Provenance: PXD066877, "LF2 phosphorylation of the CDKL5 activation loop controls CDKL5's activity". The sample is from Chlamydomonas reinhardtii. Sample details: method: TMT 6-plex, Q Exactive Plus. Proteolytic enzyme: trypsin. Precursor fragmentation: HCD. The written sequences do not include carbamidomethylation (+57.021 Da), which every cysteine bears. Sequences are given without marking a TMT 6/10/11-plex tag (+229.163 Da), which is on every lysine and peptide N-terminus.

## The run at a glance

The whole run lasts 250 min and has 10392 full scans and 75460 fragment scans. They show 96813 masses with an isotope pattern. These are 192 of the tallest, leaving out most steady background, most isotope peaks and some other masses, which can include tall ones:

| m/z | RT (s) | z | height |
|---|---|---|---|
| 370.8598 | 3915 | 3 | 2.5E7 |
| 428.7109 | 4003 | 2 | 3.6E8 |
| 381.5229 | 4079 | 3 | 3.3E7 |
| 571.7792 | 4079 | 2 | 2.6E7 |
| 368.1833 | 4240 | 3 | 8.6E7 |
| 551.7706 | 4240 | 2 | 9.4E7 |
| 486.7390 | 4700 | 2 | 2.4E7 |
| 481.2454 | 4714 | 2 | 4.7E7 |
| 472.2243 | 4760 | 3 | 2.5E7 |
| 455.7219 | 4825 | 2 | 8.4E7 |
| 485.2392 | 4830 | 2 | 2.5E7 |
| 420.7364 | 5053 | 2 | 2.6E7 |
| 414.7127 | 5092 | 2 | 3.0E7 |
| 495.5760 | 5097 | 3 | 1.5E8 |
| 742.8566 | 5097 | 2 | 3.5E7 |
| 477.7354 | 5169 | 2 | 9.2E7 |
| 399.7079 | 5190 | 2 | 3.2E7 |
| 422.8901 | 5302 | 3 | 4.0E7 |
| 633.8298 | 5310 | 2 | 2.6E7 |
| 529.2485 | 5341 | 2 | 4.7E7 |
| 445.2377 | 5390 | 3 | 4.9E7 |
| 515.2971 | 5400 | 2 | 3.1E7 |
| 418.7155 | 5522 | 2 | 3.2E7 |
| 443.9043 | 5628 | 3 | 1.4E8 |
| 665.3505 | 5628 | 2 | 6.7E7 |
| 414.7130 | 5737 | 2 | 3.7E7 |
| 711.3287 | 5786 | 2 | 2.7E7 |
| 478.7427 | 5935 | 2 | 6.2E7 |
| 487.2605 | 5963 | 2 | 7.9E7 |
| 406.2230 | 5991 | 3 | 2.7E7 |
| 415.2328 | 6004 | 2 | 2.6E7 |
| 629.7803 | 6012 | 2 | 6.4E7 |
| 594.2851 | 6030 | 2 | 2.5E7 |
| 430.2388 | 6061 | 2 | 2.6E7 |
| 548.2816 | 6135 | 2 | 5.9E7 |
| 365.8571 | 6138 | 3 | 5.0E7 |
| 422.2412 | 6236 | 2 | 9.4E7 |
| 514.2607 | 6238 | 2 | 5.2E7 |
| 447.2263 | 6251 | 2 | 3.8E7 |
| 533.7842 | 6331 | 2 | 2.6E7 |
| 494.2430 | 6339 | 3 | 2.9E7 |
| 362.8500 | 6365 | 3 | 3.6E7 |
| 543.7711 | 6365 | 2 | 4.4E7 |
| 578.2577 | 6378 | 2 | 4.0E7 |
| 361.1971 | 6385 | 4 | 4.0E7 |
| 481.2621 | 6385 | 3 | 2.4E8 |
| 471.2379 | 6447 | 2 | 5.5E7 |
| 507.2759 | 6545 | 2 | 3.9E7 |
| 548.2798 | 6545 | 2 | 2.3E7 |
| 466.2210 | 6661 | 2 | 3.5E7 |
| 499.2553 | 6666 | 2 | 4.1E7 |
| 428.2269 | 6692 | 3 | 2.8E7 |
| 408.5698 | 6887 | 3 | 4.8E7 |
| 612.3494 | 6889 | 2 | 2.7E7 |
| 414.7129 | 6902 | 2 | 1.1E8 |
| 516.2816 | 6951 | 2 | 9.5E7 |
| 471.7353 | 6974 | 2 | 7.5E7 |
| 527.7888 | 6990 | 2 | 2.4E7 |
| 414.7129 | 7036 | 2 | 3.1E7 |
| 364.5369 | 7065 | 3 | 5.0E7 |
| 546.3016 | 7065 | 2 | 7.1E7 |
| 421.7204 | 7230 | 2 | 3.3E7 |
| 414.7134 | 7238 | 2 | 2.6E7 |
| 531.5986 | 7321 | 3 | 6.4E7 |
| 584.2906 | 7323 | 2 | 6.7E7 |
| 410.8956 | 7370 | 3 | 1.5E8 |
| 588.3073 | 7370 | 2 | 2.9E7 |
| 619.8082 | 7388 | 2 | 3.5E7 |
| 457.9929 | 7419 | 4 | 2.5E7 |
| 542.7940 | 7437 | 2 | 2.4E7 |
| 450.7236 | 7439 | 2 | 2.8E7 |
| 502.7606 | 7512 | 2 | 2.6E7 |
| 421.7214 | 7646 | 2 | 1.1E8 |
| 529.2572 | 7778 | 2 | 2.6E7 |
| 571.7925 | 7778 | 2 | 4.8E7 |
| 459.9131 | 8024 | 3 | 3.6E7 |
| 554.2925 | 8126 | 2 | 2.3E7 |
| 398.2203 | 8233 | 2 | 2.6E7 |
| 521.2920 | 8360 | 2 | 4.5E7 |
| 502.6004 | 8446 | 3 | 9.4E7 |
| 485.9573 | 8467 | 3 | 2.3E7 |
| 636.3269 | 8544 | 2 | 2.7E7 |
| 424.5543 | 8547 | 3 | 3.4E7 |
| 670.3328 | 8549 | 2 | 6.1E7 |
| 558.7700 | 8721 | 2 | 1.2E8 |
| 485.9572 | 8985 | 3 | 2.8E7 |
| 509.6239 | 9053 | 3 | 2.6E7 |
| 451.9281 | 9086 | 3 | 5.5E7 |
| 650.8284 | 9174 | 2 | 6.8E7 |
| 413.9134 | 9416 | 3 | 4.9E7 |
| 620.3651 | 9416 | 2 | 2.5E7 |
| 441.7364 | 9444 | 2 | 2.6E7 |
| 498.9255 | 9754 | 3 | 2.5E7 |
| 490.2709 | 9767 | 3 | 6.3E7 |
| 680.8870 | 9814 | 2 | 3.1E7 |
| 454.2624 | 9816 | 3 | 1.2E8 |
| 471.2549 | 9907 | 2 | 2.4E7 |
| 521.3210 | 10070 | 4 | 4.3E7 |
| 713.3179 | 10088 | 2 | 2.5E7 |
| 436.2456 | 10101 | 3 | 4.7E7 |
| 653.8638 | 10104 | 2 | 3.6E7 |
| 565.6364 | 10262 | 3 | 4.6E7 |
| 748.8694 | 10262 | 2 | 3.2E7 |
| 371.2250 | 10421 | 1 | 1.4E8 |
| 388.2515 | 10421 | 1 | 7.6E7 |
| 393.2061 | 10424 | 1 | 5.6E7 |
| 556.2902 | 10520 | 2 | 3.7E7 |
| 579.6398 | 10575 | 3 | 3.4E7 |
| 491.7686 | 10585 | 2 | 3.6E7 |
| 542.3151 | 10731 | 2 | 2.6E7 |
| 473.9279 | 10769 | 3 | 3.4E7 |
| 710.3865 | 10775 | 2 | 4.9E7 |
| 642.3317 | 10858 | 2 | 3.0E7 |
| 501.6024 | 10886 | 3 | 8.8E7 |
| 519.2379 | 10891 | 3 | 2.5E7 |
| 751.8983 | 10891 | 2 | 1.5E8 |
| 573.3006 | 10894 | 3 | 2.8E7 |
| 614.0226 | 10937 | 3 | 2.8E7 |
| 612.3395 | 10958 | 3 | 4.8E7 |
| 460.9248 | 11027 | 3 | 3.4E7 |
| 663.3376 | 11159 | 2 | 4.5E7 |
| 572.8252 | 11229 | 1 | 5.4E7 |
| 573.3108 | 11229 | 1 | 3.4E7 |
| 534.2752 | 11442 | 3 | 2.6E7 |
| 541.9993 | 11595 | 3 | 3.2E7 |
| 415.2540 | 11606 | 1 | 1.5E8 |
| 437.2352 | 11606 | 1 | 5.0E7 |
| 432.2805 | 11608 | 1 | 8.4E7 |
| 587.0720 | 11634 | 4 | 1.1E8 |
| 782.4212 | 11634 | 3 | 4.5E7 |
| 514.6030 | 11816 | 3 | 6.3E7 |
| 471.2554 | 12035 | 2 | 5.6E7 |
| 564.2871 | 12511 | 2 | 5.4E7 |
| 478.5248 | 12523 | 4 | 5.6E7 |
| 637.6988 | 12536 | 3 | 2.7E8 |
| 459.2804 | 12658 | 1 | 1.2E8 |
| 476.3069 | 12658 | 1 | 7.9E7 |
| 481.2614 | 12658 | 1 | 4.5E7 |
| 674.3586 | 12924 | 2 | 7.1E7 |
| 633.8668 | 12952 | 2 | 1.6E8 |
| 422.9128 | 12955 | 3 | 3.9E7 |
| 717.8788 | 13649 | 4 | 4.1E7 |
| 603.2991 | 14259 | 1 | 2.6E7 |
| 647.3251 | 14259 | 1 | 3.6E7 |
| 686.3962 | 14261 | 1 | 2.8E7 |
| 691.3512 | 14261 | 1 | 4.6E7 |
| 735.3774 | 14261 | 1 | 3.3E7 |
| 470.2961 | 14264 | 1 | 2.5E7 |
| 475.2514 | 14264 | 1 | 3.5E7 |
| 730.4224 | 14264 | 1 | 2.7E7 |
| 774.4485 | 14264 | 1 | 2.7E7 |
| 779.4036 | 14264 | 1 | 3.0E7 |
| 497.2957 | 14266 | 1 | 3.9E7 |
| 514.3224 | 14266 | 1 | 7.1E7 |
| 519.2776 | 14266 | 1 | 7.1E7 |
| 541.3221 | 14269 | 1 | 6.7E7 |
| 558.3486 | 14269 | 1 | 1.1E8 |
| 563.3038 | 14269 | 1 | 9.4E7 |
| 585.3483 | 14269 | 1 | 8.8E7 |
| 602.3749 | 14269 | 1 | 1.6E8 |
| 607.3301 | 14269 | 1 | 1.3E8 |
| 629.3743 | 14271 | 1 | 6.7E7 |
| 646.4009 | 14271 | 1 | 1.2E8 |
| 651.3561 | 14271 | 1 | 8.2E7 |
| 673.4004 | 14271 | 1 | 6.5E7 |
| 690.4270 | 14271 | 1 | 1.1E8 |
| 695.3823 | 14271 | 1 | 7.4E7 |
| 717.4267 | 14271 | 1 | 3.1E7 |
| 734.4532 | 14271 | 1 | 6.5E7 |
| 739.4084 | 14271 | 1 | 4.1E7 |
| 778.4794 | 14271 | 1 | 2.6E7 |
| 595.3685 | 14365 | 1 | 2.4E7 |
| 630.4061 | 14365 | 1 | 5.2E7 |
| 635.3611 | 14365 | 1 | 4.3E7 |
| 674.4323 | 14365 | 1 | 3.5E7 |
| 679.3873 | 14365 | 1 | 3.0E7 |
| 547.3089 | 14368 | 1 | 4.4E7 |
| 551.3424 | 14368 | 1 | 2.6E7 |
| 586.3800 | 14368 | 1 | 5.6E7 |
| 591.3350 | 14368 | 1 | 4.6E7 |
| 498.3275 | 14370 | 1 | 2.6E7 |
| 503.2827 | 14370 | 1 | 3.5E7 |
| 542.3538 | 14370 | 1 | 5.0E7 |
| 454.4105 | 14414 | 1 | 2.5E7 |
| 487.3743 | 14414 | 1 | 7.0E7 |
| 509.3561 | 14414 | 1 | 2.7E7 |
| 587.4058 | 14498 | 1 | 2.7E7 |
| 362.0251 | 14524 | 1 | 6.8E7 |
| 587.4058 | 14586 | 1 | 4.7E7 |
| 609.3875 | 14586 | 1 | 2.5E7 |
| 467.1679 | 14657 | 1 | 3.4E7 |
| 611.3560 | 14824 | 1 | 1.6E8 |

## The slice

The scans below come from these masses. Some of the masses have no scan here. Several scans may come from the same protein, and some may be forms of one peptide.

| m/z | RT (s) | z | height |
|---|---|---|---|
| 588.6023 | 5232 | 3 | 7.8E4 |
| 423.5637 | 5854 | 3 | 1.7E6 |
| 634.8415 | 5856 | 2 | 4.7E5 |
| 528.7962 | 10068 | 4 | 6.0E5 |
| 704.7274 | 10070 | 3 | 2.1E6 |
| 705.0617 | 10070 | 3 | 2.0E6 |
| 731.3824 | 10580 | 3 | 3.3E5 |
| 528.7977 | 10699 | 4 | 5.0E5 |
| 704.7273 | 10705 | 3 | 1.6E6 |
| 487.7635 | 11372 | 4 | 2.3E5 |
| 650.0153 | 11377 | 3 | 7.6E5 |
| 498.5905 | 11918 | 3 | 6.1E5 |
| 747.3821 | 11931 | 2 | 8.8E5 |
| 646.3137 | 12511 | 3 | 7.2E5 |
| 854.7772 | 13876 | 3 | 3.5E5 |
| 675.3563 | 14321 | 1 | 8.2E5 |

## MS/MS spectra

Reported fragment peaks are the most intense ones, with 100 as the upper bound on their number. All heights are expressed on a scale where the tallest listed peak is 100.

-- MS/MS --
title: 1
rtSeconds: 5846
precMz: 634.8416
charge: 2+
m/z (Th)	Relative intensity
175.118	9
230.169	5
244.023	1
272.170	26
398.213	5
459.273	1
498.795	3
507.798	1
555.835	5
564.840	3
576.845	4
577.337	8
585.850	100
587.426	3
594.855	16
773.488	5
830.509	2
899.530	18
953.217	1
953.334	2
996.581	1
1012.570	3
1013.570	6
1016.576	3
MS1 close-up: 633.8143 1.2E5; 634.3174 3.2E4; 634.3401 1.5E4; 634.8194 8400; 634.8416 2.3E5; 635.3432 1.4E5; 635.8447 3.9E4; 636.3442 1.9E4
Sequence: KGEGS[Phospho]PR, very likely
Peak identities:
mz,ion
175.12,y1 +R
272.17,y2 +P
587.43,b1 +K
773.49,b3 +GE
830.51,b4 +G
398.21,y4-H3PO4
899.53,b5-H3PO4
996.58,b6-H3PO4
498.80,b6-H3PO4²⁺
585.85,parent-H3PO4²⁺
230.17,cleaved tag

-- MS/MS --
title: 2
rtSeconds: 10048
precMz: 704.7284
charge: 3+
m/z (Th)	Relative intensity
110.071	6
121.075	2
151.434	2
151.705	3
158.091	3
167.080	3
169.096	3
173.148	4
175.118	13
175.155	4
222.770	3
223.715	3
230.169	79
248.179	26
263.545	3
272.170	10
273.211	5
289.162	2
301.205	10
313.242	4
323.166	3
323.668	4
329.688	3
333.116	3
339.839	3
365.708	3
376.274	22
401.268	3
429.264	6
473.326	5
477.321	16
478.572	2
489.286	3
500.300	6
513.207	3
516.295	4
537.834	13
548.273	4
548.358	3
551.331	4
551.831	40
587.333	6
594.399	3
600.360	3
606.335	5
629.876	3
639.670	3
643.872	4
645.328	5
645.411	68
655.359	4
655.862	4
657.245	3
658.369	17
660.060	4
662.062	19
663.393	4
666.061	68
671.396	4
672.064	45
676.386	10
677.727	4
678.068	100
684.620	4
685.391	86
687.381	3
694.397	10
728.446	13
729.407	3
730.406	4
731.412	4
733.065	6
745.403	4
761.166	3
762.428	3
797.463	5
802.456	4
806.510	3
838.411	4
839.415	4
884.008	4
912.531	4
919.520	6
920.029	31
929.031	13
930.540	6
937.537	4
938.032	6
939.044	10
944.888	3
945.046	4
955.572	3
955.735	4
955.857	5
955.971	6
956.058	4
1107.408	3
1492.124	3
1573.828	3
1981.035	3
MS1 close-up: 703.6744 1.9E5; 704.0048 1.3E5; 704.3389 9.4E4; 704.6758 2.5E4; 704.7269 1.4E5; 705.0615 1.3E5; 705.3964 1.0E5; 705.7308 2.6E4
Sequence: AGAAGTSKPST[Phospho]PATK, near certain
Peak identities:
mz,ion
376.27,y1 +K
477.32,y2 +T
548.36,y3 +A
645.41,y4 +P
301.21,b1 +A
429.26,b3 +GA
500.30,b4 +A
658.37,b6 +GT
745.40,b7 +S
551.83,b8²⁺ +K
600.36,b9²⁺ +P
643.87,b10²⁺ +S
728.45,y5-H3PO4
912.53,y7-H3PO4
685.39,b11-H3PO4²⁺
273.21,a1
401.27,a3
672.06,parent-H3PO4³⁺
230.17,cleaved tag

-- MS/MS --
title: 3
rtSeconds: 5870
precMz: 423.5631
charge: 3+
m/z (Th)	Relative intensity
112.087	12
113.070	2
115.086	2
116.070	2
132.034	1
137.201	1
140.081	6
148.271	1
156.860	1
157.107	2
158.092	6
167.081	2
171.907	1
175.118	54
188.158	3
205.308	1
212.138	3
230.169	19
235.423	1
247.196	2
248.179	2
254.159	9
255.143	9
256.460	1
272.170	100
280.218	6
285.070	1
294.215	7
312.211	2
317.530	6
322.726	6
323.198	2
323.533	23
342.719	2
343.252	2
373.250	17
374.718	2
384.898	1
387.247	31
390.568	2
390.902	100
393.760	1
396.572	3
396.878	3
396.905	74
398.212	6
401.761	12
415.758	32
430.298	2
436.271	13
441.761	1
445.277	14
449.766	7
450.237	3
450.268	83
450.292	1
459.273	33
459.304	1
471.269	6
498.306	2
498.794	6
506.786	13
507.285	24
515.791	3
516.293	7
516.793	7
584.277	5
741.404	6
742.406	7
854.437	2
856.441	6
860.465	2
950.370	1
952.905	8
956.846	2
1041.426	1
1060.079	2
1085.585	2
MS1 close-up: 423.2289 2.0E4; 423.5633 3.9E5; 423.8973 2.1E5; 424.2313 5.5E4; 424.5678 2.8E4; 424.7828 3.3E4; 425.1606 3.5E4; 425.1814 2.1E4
Sequence: KGEGS[Phospho]PR, very likely
Peak identities:
mz,ion
175.12,y1 +R
272.17,y2 +P
294.22,b1²⁺ +K
322.73,b2²⁺ +G
387.25,b3²⁺ +E
415.76,b4²⁺ +G
157.11,y1-H2O
158.09,y1-NH3
254.16,y2-H2O
255.14,y2-NH3
398.21,y4-H3PO4
584.28,y6-H3PO4
450.27,b5-H3PO4²⁺
498.79,b6-H3PO4²⁺
390.90,parent-H3PO4³⁺
112.09,Imm-R-NH3
230.17,cleaved tag

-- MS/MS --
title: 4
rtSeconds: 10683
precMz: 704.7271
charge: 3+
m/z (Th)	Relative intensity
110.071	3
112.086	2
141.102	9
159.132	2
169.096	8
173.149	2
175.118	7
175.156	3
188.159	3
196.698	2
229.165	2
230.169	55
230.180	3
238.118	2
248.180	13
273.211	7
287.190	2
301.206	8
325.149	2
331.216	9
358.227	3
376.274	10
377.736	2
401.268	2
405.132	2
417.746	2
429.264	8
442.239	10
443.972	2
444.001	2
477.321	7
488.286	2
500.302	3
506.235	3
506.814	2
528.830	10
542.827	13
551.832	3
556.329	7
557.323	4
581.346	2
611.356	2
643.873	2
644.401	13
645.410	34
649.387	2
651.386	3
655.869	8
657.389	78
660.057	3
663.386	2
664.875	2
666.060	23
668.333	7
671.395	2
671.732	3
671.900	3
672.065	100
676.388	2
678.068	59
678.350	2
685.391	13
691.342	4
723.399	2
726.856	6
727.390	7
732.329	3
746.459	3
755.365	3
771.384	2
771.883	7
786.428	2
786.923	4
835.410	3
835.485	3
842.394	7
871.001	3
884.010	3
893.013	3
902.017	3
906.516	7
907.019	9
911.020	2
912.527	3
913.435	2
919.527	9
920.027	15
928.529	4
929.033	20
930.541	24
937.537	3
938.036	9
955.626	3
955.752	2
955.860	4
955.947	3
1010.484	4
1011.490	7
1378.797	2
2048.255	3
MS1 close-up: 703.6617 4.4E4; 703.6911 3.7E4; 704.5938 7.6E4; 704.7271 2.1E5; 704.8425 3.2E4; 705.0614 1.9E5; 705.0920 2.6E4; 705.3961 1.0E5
The same precursor as scan 2, but 11 min later. A modification may sit on another residue here, which would move the fragments between the two sites. The peaks in common include that scan's b1, b3, b4, y1, y2 and y4.
Sequence: AGAAGTS[Phospho]KPSTPATK, likely; or AGAAGT[Phospho]SKPSTPATK, long shot
The site of the modification is ambiguous.
Peak identities (first sequence):
mz,ion
376.27,y1 +K
477.32,y2 +T
645.41,y4 +PA
746.46,y5 +T
930.54,y7 +PS
644.40,y8²⁺ +K
301.21,b1 +A
358.23,b2 +G
429.26,b3 +A
500.30,b4 +A
557.32,b5 +G
912.53,y7-H2O
727.39,b7-H3PO4
542.83,b8-H3PO4²⁺
685.39,b11-H3PO4²⁺
273.21,a1
401.27,a3
672.07,parent-H3PO4³⁺
230.17,cleaved tag

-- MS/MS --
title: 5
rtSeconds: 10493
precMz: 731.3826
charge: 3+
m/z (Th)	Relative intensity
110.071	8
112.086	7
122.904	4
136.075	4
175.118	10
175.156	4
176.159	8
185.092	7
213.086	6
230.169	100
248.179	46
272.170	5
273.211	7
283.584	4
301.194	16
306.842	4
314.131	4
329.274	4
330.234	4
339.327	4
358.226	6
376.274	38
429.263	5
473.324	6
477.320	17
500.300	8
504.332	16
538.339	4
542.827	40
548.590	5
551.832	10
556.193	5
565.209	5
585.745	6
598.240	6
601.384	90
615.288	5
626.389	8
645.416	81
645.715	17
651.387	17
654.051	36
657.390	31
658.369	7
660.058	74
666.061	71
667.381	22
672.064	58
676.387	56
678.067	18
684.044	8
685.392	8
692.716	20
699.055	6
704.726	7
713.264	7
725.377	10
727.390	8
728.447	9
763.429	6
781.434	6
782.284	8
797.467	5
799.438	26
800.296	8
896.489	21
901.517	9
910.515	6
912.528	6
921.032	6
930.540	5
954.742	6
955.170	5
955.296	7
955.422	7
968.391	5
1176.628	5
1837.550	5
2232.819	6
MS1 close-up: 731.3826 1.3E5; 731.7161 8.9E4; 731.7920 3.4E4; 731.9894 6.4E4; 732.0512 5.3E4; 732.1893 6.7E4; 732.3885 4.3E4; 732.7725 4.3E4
Compared with scan 2, the neutral mass is about 79.96 Da heavier. Recurring here: that scan's b3, b4, b6, y1, y2 and y4.
Sequence: AGAAGTS[Phospho]KPST[Phospho]PATK, likely; or AGAAGTS[Phospho]KPS[Phospho]TPATK, long shot
The site of the modification is ambiguous.
Peak identities (first sequence):
mz,ion
376.27,y1 +K
477.32,y2 +T
645.42,y4 +PA
358.23,b2 +AG
429.26,b3 +A
500.30,b4 +A
658.37,b6 +GT
728.45,y5-H3PO4
912.53,y7-H3PO4
727.39,b7-H3PO4
542.83,b8-H3PO4²⁺
273.21,a1
330.23,a2
725.38,parent-H2O³⁺
230.17,cleaved tag

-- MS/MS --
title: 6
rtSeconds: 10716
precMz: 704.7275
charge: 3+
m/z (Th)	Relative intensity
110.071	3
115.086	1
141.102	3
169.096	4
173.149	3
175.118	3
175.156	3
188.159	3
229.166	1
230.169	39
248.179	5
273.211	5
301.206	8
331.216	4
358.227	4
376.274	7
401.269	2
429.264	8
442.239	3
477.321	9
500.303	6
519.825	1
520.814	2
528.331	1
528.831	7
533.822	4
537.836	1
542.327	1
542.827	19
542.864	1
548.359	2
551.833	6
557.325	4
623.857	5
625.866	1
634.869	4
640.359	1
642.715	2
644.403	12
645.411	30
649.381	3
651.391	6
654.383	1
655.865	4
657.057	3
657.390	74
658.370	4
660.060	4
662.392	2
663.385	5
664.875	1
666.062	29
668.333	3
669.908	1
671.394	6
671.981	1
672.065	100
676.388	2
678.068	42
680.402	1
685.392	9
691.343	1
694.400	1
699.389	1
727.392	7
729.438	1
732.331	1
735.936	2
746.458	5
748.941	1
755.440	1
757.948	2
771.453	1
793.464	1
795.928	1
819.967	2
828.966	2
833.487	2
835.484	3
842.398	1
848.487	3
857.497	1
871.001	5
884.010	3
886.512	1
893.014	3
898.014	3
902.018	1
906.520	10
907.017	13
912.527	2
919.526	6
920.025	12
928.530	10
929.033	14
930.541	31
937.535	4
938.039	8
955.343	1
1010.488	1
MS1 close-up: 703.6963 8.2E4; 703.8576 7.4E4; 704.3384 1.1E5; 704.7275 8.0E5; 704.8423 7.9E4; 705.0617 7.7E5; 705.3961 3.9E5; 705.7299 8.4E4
Same precursor as scan 2, but 11 min later. A modification may sit on another residue here, which would move the fragments between the two sites. Shared peaks include scan 2's b1, b3, b4, b6, y1, y2, y3 and y4.
Sequence: AGAAGTS[Phospho]KPSTPATK, very likely
Peak identities:
mz,ion
376.27,y1 +K
477.32,y2 +T
548.36,y3 +A
645.41,y4 +P
746.46,y5 +T
833.49,y6 +S
930.54,y7 +P
644.40,y8²⁺ +K
301.21,b1 +A
358.23,b2 +G
429.26,b3 +A
500.30,b4 +A
557.33,b5 +G
658.37,b6 +T
729.44,y5-NH3
912.53,y7-H2O
757.95,y11-H3PO4²⁺
793.46,y12-H3PO4²⁺
857.50,y14-H3PO4²⁺
640.36,b6-H2O
727.39,b7-H3PO4
542.83,b8-H3PO4²⁺
634.87,b10-H3PO4²⁺
685.39,b11-H3PO4²⁺
819.97,b14-H3PO4²⁺
273.21,a1
401.27,a3
672.07,parent-H3PO4³⁺
141.10,internal PA-CO
169.10,internal PA
230.17,cleaved tag

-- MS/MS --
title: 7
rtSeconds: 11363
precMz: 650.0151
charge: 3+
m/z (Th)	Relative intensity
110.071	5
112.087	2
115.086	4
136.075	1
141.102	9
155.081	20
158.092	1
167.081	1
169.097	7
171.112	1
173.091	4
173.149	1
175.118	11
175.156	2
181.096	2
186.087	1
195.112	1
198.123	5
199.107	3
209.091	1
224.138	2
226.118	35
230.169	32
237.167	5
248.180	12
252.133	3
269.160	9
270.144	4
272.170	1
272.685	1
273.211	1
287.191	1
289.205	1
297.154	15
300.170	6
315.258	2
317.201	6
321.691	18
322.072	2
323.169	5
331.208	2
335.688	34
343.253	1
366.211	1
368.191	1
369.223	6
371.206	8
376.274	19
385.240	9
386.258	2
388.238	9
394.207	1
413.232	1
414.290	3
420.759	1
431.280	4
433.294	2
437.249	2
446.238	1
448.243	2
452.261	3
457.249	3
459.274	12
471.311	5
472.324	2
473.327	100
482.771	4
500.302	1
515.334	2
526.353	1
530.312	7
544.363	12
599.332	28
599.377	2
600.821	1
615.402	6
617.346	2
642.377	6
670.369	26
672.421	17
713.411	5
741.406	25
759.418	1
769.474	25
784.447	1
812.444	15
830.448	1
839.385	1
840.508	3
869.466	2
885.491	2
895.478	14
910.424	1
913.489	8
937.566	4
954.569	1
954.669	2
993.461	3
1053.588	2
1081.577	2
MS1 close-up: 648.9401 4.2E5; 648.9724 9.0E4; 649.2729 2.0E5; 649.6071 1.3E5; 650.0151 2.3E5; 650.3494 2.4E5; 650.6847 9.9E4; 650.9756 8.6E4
Sequence: SAAAS[Phospho]AAATPAPGAAPK, near certain
Peak identities:
mz,ion
376.27,y1 +K
473.33,y2 +P
237.17,y2²⁺
544.36,y3 +A
272.69,y3²⁺
615.40,y4 +A
672.42,y5 +G
769.47,y6 +P
385.24,y6²⁺
840.51,y7 +A
420.76,y7²⁺
937.57,y8 +P
317.20,b1 +S
388.24,b2 +A
459.27,b3 +A
530.31,b4 +A
839.39,b7 +S[Phospho]AA
910.42,b8 +A
526.35,y3-H2O
599.33,b5-H3PO4
670.37,b6-H3PO4
741.41,b7-H3PO4
812.44,b8-H3PO4
913.49,b9-H3PO4
993.46,b9-H2O
1081.58,b11-H3PO4
289.21,a1
431.28,a3
141.10,internal PA-CO
155.08,internal PG
169.10,internal PA
171.11,internal TP-CO
173.09,internal AT
181.10,internal TP-H2O
199.11,internal TP
226.12,internal APG
252.13,internal ATP-H2O
270.14,internal ATP
297.15,internal APGA
323.17,internal PAPG
394.21,internal PAPGA
230.17,cleaved tag

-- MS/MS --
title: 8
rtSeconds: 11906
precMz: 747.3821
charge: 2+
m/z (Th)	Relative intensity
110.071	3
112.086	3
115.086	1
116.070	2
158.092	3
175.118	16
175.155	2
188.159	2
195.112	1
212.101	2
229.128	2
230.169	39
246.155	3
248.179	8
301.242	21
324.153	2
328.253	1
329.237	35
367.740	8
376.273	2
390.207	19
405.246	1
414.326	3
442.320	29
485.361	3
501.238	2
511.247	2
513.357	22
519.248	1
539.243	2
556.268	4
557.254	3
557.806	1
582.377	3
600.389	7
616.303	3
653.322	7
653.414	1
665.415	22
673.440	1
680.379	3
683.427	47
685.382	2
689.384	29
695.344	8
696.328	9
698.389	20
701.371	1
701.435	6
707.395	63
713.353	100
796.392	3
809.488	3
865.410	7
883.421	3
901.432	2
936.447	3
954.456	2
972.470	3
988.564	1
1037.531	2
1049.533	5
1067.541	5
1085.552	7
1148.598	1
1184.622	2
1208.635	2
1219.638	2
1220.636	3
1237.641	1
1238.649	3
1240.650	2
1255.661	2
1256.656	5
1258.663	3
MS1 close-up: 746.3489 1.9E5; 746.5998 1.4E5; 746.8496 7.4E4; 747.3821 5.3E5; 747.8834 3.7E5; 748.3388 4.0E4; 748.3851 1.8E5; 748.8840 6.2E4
Sequence: VLAST[Phospho]PPEGSAR, near certain
Peak identities:
mz,ion
175.12,y1 +R
246.16,y2 +A
390.21,y4 +GS
519.25,y5 +E
616.30,y6 +P
713.35,y7 +P
329.24,b1 +V
442.32,b2 +L
513.36,b3 +A
600.39,b4 +S
158.09,y1-NH3
229.13,y2-NH3
501.24,y5-H2O
695.34,y7-H2O
696.33,y7-NH3
796.39,y8-H3PO4
883.42,y9-H3PO4
954.46,y10-H3PO4
1067.54,y11-H3PO4
582.38,b4-H2O
683.43,b5-H3PO4
301.24,a1
414.33,a2
485.36,a3
698.39,parent-H3PO4²⁺
195.11,internal PP
324.15,internal PPE
539.24,internal PPEGSA
112.09,Imm-R-NH3
230.17,cleaved tag

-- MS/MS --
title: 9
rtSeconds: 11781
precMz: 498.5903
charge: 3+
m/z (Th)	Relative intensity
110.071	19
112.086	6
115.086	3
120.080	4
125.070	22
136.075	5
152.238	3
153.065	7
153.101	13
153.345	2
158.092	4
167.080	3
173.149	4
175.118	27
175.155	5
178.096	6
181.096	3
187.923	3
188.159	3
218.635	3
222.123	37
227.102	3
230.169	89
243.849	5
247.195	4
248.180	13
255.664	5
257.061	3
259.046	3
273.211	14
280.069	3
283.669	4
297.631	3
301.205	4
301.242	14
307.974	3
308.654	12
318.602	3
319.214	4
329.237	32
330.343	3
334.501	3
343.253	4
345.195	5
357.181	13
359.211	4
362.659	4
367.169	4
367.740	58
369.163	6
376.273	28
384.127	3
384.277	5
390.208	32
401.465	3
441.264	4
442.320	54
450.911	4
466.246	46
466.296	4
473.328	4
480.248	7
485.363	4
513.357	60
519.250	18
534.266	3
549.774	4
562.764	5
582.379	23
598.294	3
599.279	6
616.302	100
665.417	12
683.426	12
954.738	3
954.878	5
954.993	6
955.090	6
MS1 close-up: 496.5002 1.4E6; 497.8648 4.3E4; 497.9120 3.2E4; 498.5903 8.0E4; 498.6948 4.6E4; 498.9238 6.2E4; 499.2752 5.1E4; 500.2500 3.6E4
Same neutral mass as scan 8, in a different charge state, but 2 min earlier. Shared peaks include scan 8's b1, b2, b3, y1, y4, y5 and y6.
Sequence: VLAST[Phospho]PPEGSAR, likely; or VLAS[Phospho]TPPEGSAR, long shot
The site of the modification is ambiguous.
Peak identities (first sequence):
mz,ion
175.12,y1 +R
390.21,y4 +GSA
519.25,y5 +E
616.30,y6 +P
308.65,y6²⁺
357.18,y7²⁺ +P
329.24,b1 +V
442.32,b2 +L
513.36,b3 +A
158.09,y1-NH3
598.29,y6-H2O
599.28,y6-NH3
582.38,b4-H2O
683.43,b5-H3PO4
301.24,a1
485.36,a3
227.10,internal PE
112.09,Imm-R-NH3
230.17,cleaved tag

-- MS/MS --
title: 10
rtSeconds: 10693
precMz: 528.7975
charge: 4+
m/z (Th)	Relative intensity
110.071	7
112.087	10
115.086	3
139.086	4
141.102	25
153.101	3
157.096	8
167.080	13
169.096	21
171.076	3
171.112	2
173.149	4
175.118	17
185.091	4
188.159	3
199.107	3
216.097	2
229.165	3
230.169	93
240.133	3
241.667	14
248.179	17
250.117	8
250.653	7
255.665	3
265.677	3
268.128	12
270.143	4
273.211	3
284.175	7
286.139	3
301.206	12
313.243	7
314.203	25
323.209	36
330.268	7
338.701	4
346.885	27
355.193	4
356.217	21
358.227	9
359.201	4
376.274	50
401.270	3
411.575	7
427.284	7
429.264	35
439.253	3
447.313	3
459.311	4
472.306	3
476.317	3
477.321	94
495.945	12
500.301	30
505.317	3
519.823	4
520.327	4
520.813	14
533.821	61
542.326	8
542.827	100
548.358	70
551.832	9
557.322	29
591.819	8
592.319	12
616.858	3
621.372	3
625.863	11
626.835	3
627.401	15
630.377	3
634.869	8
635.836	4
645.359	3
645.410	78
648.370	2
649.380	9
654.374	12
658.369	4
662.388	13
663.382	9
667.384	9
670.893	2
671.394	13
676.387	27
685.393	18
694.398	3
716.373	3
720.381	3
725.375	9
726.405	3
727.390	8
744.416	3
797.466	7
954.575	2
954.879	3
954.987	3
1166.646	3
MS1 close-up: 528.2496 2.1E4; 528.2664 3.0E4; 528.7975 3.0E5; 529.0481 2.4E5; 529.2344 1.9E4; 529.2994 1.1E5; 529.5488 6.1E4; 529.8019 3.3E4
Same neutral mass as scan 6, at another charge and at about the same time. Shared peaks include that scan's b3, b4, b5, b6, y1, y2, y3 and y4.
Sequence: AGAAGTS[Phospho]KPSTPATK, likely; or AGAAGTSKPS[Phospho]TPATK, long shot
The site of the modification is ambiguous.
Peak identities (first sequence):
mz,ion
376.27,y1 +K
477.32,y2 +T
548.36,y3 +A
645.41,y4 +P
323.21,y4²⁺
301.21,b1 +A
358.23,b2 +G
429.26,b3 +A
500.30,b4 +A
557.32,b5 +G
658.37,b6 +T
591.82,b8²⁺ +S[Phospho]K
459.31,y2-H2O
265.68,y3-H2O²⁺
627.40,y4-H2O
314.20,y4-H2O²⁺
727.39,b7-H3PO4
542.83,b8-H3PO4²⁺
634.87,b10-H3PO4²⁺
685.39,b11-H3PO4²⁺
725.38,b11-H2O²⁺
273.21,a1
401.27,a3
472.31,a4
630.38,a6
141.10,internal PA-CO
157.10,internal PS-CO
167.08,internal PS-H2O
169.10,internal PA
171.11,internal TP-CO
185.09,internal PS
199.11,internal TP
268.13,internal PST-H2O
270.14,internal TPA
286.14,internal PST
230.17,cleaved tag

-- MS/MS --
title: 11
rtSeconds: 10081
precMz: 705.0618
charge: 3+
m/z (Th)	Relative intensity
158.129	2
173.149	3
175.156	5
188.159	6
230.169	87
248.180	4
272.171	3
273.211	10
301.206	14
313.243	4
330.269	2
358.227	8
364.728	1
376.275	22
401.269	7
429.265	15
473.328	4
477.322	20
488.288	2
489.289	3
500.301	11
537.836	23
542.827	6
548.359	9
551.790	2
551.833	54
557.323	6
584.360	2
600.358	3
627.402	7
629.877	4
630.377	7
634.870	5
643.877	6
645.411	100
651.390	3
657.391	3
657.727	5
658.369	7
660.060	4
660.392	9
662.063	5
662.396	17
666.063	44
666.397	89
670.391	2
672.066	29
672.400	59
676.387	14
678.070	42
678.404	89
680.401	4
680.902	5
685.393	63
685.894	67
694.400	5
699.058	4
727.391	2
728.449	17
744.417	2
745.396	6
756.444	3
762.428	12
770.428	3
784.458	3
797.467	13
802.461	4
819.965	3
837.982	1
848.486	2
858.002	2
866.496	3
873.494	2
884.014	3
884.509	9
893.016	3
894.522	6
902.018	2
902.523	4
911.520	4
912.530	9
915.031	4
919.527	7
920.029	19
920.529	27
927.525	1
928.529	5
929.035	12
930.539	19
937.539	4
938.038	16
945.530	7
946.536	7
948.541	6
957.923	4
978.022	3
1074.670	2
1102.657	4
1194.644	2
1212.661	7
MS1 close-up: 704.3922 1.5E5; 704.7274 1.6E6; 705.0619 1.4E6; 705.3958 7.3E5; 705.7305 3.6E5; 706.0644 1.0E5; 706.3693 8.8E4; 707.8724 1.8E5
Sequence: AGAAGTSKPST[Phospho]PATK via the M+1 peak, near certain
Peak identities:
mz,ion
376.28,y1 +K
477.32,y2 +T
548.36,y3 +A
645.41,y4 +P
301.21,b1 +A
358.23,b2 +G
429.27,b3 +A
500.30,b4 +A
557.32,b5 +G
658.37,b6 +T
745.40,b7 +S
1102.66,b8 +K
551.83,b8²⁺
600.36,b9²⁺ +P
643.88,b10²⁺ +S
627.40,y4-H2O
728.45,y5-H3PO4
364.73,y5-H3PO4²⁺
912.53,y7-H3PO4
727.39,b7-H2O
542.83,b8-H2O²⁺
634.87,b10-H2O²⁺
685.39,b11-H3PO4²⁺
819.97,b14-H3PO4²⁺
273.21,a1
401.27,a3
630.38,a6
1074.67,a8
672.07,parent-H3PO4³⁺
230.17,cleaved tag
672.40,parent-H3PO4³⁺ iso1
685.89,b11-H3PO4²⁺ iso1

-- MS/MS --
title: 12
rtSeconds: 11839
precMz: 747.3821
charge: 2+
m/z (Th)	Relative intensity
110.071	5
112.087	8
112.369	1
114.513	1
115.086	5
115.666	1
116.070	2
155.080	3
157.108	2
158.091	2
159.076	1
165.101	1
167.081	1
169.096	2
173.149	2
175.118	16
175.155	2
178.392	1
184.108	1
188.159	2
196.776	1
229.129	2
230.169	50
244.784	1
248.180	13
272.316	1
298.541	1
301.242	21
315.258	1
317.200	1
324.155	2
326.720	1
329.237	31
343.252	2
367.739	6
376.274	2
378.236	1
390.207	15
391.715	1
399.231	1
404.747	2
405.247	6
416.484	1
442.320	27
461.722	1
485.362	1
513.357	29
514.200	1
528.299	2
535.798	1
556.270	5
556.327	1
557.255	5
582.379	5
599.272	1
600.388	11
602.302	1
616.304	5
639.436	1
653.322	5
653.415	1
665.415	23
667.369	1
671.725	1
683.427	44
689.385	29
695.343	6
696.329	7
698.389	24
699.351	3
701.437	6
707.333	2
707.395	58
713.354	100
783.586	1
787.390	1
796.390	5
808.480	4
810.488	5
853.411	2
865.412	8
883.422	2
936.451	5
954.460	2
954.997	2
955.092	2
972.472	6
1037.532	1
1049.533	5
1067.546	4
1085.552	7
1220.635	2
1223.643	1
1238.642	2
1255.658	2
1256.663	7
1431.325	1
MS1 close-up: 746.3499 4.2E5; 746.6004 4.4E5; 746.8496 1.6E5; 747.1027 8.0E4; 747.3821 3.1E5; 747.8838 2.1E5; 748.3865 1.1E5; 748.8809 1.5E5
The same precursor as scan 8. Shared peaks include that scan's b1, b2, b3, b4, y1, y4, y6 and y7.
Sequence: VLAST[Phospho]PPEGSAR, near certain
Peak identities:
mz,ion
175.12,y1 +R
390.21,y4 +GSA
616.30,y6 +PE
713.35,y7 +P
329.24,b1 +V
442.32,b2 +L
513.36,b3 +A
600.39,b4 +S
157.11,y1-H2O
158.09,y1-NH3
229.13,y2-NH3
599.27,y6-NH3
695.34,y7-H2O
696.33,y7-NH3
796.39,y8-H3PO4
883.42,y9-H3PO4
954.46,y10-H3PO4
1067.55,y11-H3PO4
582.38,b4-H2O
683.43,b5-H3PO4
301.24,a1
485.36,a3
698.39,parent-H3PO4²⁺
159.08,internal AS
324.16,internal PPE
112.09,Imm-R-NH3
230.17,cleaved tag

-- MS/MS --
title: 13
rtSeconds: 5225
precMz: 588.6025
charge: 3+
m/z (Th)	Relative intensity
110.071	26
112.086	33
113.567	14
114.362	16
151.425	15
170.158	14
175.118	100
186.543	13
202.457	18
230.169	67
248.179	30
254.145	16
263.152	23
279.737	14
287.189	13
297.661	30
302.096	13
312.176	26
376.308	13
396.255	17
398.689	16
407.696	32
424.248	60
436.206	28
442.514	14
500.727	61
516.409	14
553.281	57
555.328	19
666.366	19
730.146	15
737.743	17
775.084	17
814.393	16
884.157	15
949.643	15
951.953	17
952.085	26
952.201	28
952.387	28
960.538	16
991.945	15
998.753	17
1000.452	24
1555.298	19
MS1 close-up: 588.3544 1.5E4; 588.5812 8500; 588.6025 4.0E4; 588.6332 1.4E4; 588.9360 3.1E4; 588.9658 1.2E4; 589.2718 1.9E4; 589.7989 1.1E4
Sequence: GHTSSDGEIAS[Phospho]THR, toss-up; or GHTSSDGEIAST[Phospho]HR, toss-up
The site of the modification is ambiguous.
Peak identities (first sequence):
mz,ion
175.12,y1 +R
312.18,y2 +H
287.19,b1 +G
424.25,b2 +H
263.15,b3²⁺ +T
814.39,b6 +SSD
407.70,b6²⁺
436.21,b7²⁺ +G
1000.45,b8 +E
500.73,b8²⁺
553.28,y5-H3PO4
666.37,y6-H3PO4
254.15,b3-H2O²⁺
297.66,b4-H2O²⁺
398.69,b6-H2O²⁺
396.26,a2
302.10,internal DGE
110.07,Imm-H
112.09,Imm-R-NH3
230.17,cleaved tag

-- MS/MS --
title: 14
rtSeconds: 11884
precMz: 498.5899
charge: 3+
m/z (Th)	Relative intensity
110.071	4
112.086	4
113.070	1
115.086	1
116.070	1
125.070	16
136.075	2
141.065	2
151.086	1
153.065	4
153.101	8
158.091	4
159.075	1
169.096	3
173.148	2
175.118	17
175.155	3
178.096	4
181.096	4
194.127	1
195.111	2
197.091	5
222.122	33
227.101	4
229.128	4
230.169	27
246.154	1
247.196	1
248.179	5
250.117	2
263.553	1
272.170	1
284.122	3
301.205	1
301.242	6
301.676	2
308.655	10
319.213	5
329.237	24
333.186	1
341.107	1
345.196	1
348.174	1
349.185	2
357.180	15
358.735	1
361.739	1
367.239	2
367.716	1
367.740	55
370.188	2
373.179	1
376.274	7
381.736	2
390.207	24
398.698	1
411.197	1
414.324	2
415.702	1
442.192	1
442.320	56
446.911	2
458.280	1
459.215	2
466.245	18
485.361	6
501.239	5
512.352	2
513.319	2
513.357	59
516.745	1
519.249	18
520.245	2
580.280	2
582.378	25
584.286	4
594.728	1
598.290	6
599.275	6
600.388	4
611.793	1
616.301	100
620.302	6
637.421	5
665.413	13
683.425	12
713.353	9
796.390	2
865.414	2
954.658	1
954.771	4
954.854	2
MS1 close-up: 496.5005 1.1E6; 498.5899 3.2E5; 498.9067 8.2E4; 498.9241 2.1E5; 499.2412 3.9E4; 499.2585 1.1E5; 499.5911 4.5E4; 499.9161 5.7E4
Same neutral mass as scan 8, in a different charge state and at about the same time. The peaks in common include scan 8's b3, b4, y1, y2, y4, y5, y6 and y7.
Sequence: VLAST[Phospho]PPEGSAR, near certain
Peak identities:
mz,ion
175.12,y1 +R
246.15,y2 +A
333.19,y3 +S
390.21,y4 +G
519.25,y5 +E
616.30,y6 +P
308.66,y6²⁺
713.35,y7 +P
357.18,y7²⁺
329.24,b1 +V
442.32,b2 +L
513.36,b3 +A
600.39,b4 +S
158.09,y1-NH3
229.13,y2-NH3
373.18,y4-NH3
501.24,y5-H2O
598.29,y6-H2O
599.28,y6-NH3
348.17,y7-H2O²⁺
796.39,y8-H3PO4
398.70,y8-H3PO4²⁺
582.38,b4-H2O
683.43,b5-H3PO4
301.24,a1
414.32,a2
485.36,a3
141.07,internal AS-H2O
159.08,internal AS
195.11,internal PP
227.10,internal PE
284.12,internal PEG
442.19,internal PEGSA
112.09,Imm-R-NH3
230.17,cleaved tag

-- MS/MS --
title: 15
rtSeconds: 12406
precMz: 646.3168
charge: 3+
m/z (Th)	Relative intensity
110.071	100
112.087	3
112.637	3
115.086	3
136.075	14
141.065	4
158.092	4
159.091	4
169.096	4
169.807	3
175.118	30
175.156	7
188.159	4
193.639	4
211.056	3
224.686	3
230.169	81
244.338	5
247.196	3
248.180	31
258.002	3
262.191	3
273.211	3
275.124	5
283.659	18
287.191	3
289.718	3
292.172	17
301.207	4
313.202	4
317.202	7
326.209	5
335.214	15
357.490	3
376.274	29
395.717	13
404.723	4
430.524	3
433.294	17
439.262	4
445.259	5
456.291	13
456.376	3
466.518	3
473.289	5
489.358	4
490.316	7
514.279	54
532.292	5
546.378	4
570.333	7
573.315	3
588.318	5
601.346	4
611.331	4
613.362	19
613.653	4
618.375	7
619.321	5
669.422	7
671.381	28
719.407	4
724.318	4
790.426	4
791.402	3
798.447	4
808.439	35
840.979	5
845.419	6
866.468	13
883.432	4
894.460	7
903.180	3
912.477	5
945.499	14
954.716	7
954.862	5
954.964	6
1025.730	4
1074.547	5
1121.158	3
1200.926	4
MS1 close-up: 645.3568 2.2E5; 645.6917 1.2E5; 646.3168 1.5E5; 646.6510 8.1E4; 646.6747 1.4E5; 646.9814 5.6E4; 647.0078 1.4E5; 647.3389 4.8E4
Sequence: SQS[Phospho]PPWHHTNPLAR, near certain
Peak identities:
mz,ion
175.12,y1 +R
456.29,y4 +PLA
570.33,y5 +N
671.38,y6 +T
808.44,y7 +H
404.72,y7²⁺
945.50,y8 +H
317.20,b1 +S
445.26,b2 +Q
158.09,y1-NH3
439.26,y4-NH3
790.43,y7-H2O
395.72,y7-H2O²⁺
514.28,b3-H3PO4
611.33,b4-H3PO4
894.46,b6-H3PO4
613.65,parent-H3PO4³⁺
275.12,internal HH
110.07,Imm-H
112.09,Imm-R-NH3
159.09,Imm-W
230.17,cleaved tag

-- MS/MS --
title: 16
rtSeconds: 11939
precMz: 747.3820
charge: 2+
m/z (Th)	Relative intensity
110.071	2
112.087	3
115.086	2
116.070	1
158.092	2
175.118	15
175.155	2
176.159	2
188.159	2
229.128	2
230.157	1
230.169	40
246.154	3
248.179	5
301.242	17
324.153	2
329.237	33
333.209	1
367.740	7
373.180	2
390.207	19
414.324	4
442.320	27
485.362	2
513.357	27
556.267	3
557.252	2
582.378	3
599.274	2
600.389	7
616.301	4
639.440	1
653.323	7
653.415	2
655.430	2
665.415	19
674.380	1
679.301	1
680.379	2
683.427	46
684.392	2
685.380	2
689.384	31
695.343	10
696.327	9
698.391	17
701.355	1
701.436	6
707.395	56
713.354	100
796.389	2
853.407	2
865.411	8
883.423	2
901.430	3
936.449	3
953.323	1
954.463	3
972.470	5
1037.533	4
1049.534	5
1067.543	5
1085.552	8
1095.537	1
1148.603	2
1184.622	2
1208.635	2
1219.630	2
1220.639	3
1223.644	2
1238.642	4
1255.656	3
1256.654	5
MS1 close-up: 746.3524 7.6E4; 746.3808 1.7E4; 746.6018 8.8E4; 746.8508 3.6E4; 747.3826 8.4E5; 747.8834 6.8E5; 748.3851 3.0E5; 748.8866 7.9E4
Same precursor as scan 8. The peaks in common include that scan's b2, b3, b4, y1, y2, y4, y6 and y7.
Sequence: VLAST[Phospho]PPEGSAR, near certain
Peak identities:
mz,ion
175.12,y1 +R
246.15,y2 +A
390.21,y4 +GS
616.30,y6 +PE
713.35,y7 +P
329.24,b1 +V
442.32,b2 +L
513.36,b3 +A
600.39,b4 +S
158.09,y1-NH3
229.13,y2-NH3
373.18,y4-NH3
599.27,y6-NH3
695.34,y7-H2O
696.33,y7-NH3
796.39,y8-H3PO4
883.42,y9-H3PO4
954.46,y10-H3PO4
1067.54,y11-H3PO4
582.38,b4-H2O
683.43,b5-H3PO4
301.24,a1
414.32,a2
485.36,a3
698.39,parent-H3PO4²⁺
324.15,internal PPE
112.09,Imm-R-NH3
230.17,cleaved tag

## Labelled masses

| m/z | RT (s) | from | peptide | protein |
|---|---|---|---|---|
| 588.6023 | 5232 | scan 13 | GHTSSDGEIAS[Phospho]THR (site uncertain) | Uncharacterized protein (A0A2K3E6N2) |
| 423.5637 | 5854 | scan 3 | KGEGS[Phospho]PR | Uncharacterized protein (A0A2K3E594) |
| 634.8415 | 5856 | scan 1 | KGEGS[Phospho]PR | Uncharacterized protein (A0A2K3E594) |
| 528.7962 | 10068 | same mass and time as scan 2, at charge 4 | AGAAGTSKPST[Phospho]PATK | Uncharacterized protein (A0A2K3E6N2) |
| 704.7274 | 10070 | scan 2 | AGAAGTSKPST[Phospho]PATK | Uncharacterized protein (A0A2K3E6N2) |
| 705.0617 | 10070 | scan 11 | AGAAGTSKPST[Phospho]PATK via the M+1 peak | Uncharacterized protein (A0A2K3E6N2) |
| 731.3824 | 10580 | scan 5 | AGAAGTS[Phospho]KPST[Phospho]PATK (site uncertain) | Uncharacterized protein (A0A2K3E6N2) |
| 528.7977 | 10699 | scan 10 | AGAAGTS[Phospho]KPSTPATK (site uncertain) | Uncharacterized protein (A0A2K3E6N2) |
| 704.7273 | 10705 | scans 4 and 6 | AGAAGTS[Phospho]KPSTPATK | Uncharacterized protein (A0A2K3E6N2) |
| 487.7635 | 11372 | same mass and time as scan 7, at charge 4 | SAAAS[Phospho]AAATPAPGAAPK | Uncharacterized protein (A0A2K3E6N2) |
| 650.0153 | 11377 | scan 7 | SAAAS[Phospho]AAATPAPGAAPK | Uncharacterized protein (A0A2K3E6N2) |
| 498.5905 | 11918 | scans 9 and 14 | VLAST[Phospho]PPEGSAR | Uncharacterized protein (A0A2K3E594) |
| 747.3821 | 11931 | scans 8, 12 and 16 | VLAST[Phospho]PPEGSAR | Uncharacterized protein (A0A2K3E594) |
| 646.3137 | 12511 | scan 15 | SQS[Phospho]PPWHHTNPLAR | Uncharacterized protein (A0A2K3E6N2) |
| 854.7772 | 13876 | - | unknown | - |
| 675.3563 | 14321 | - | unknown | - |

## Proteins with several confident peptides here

- Scans 1, 3, 8, 9, 12, 14 and 16: 2 peptides of Uncharacterized protein (CHLRE_01g008700v5, A0A2K3E594). These scans cover residues 88-94 and 195-206 of its 352 residues.
- Scans 2, 4, 5, 6, 7, 10, 11, 13 and 15: 4 peptides of Uncharacterized protein (CHLRE_01g029350v5, A0A2K3E6N2). These scans cover residues 314-328, 485-498, 588-604 and 875-888 of its 945 residues.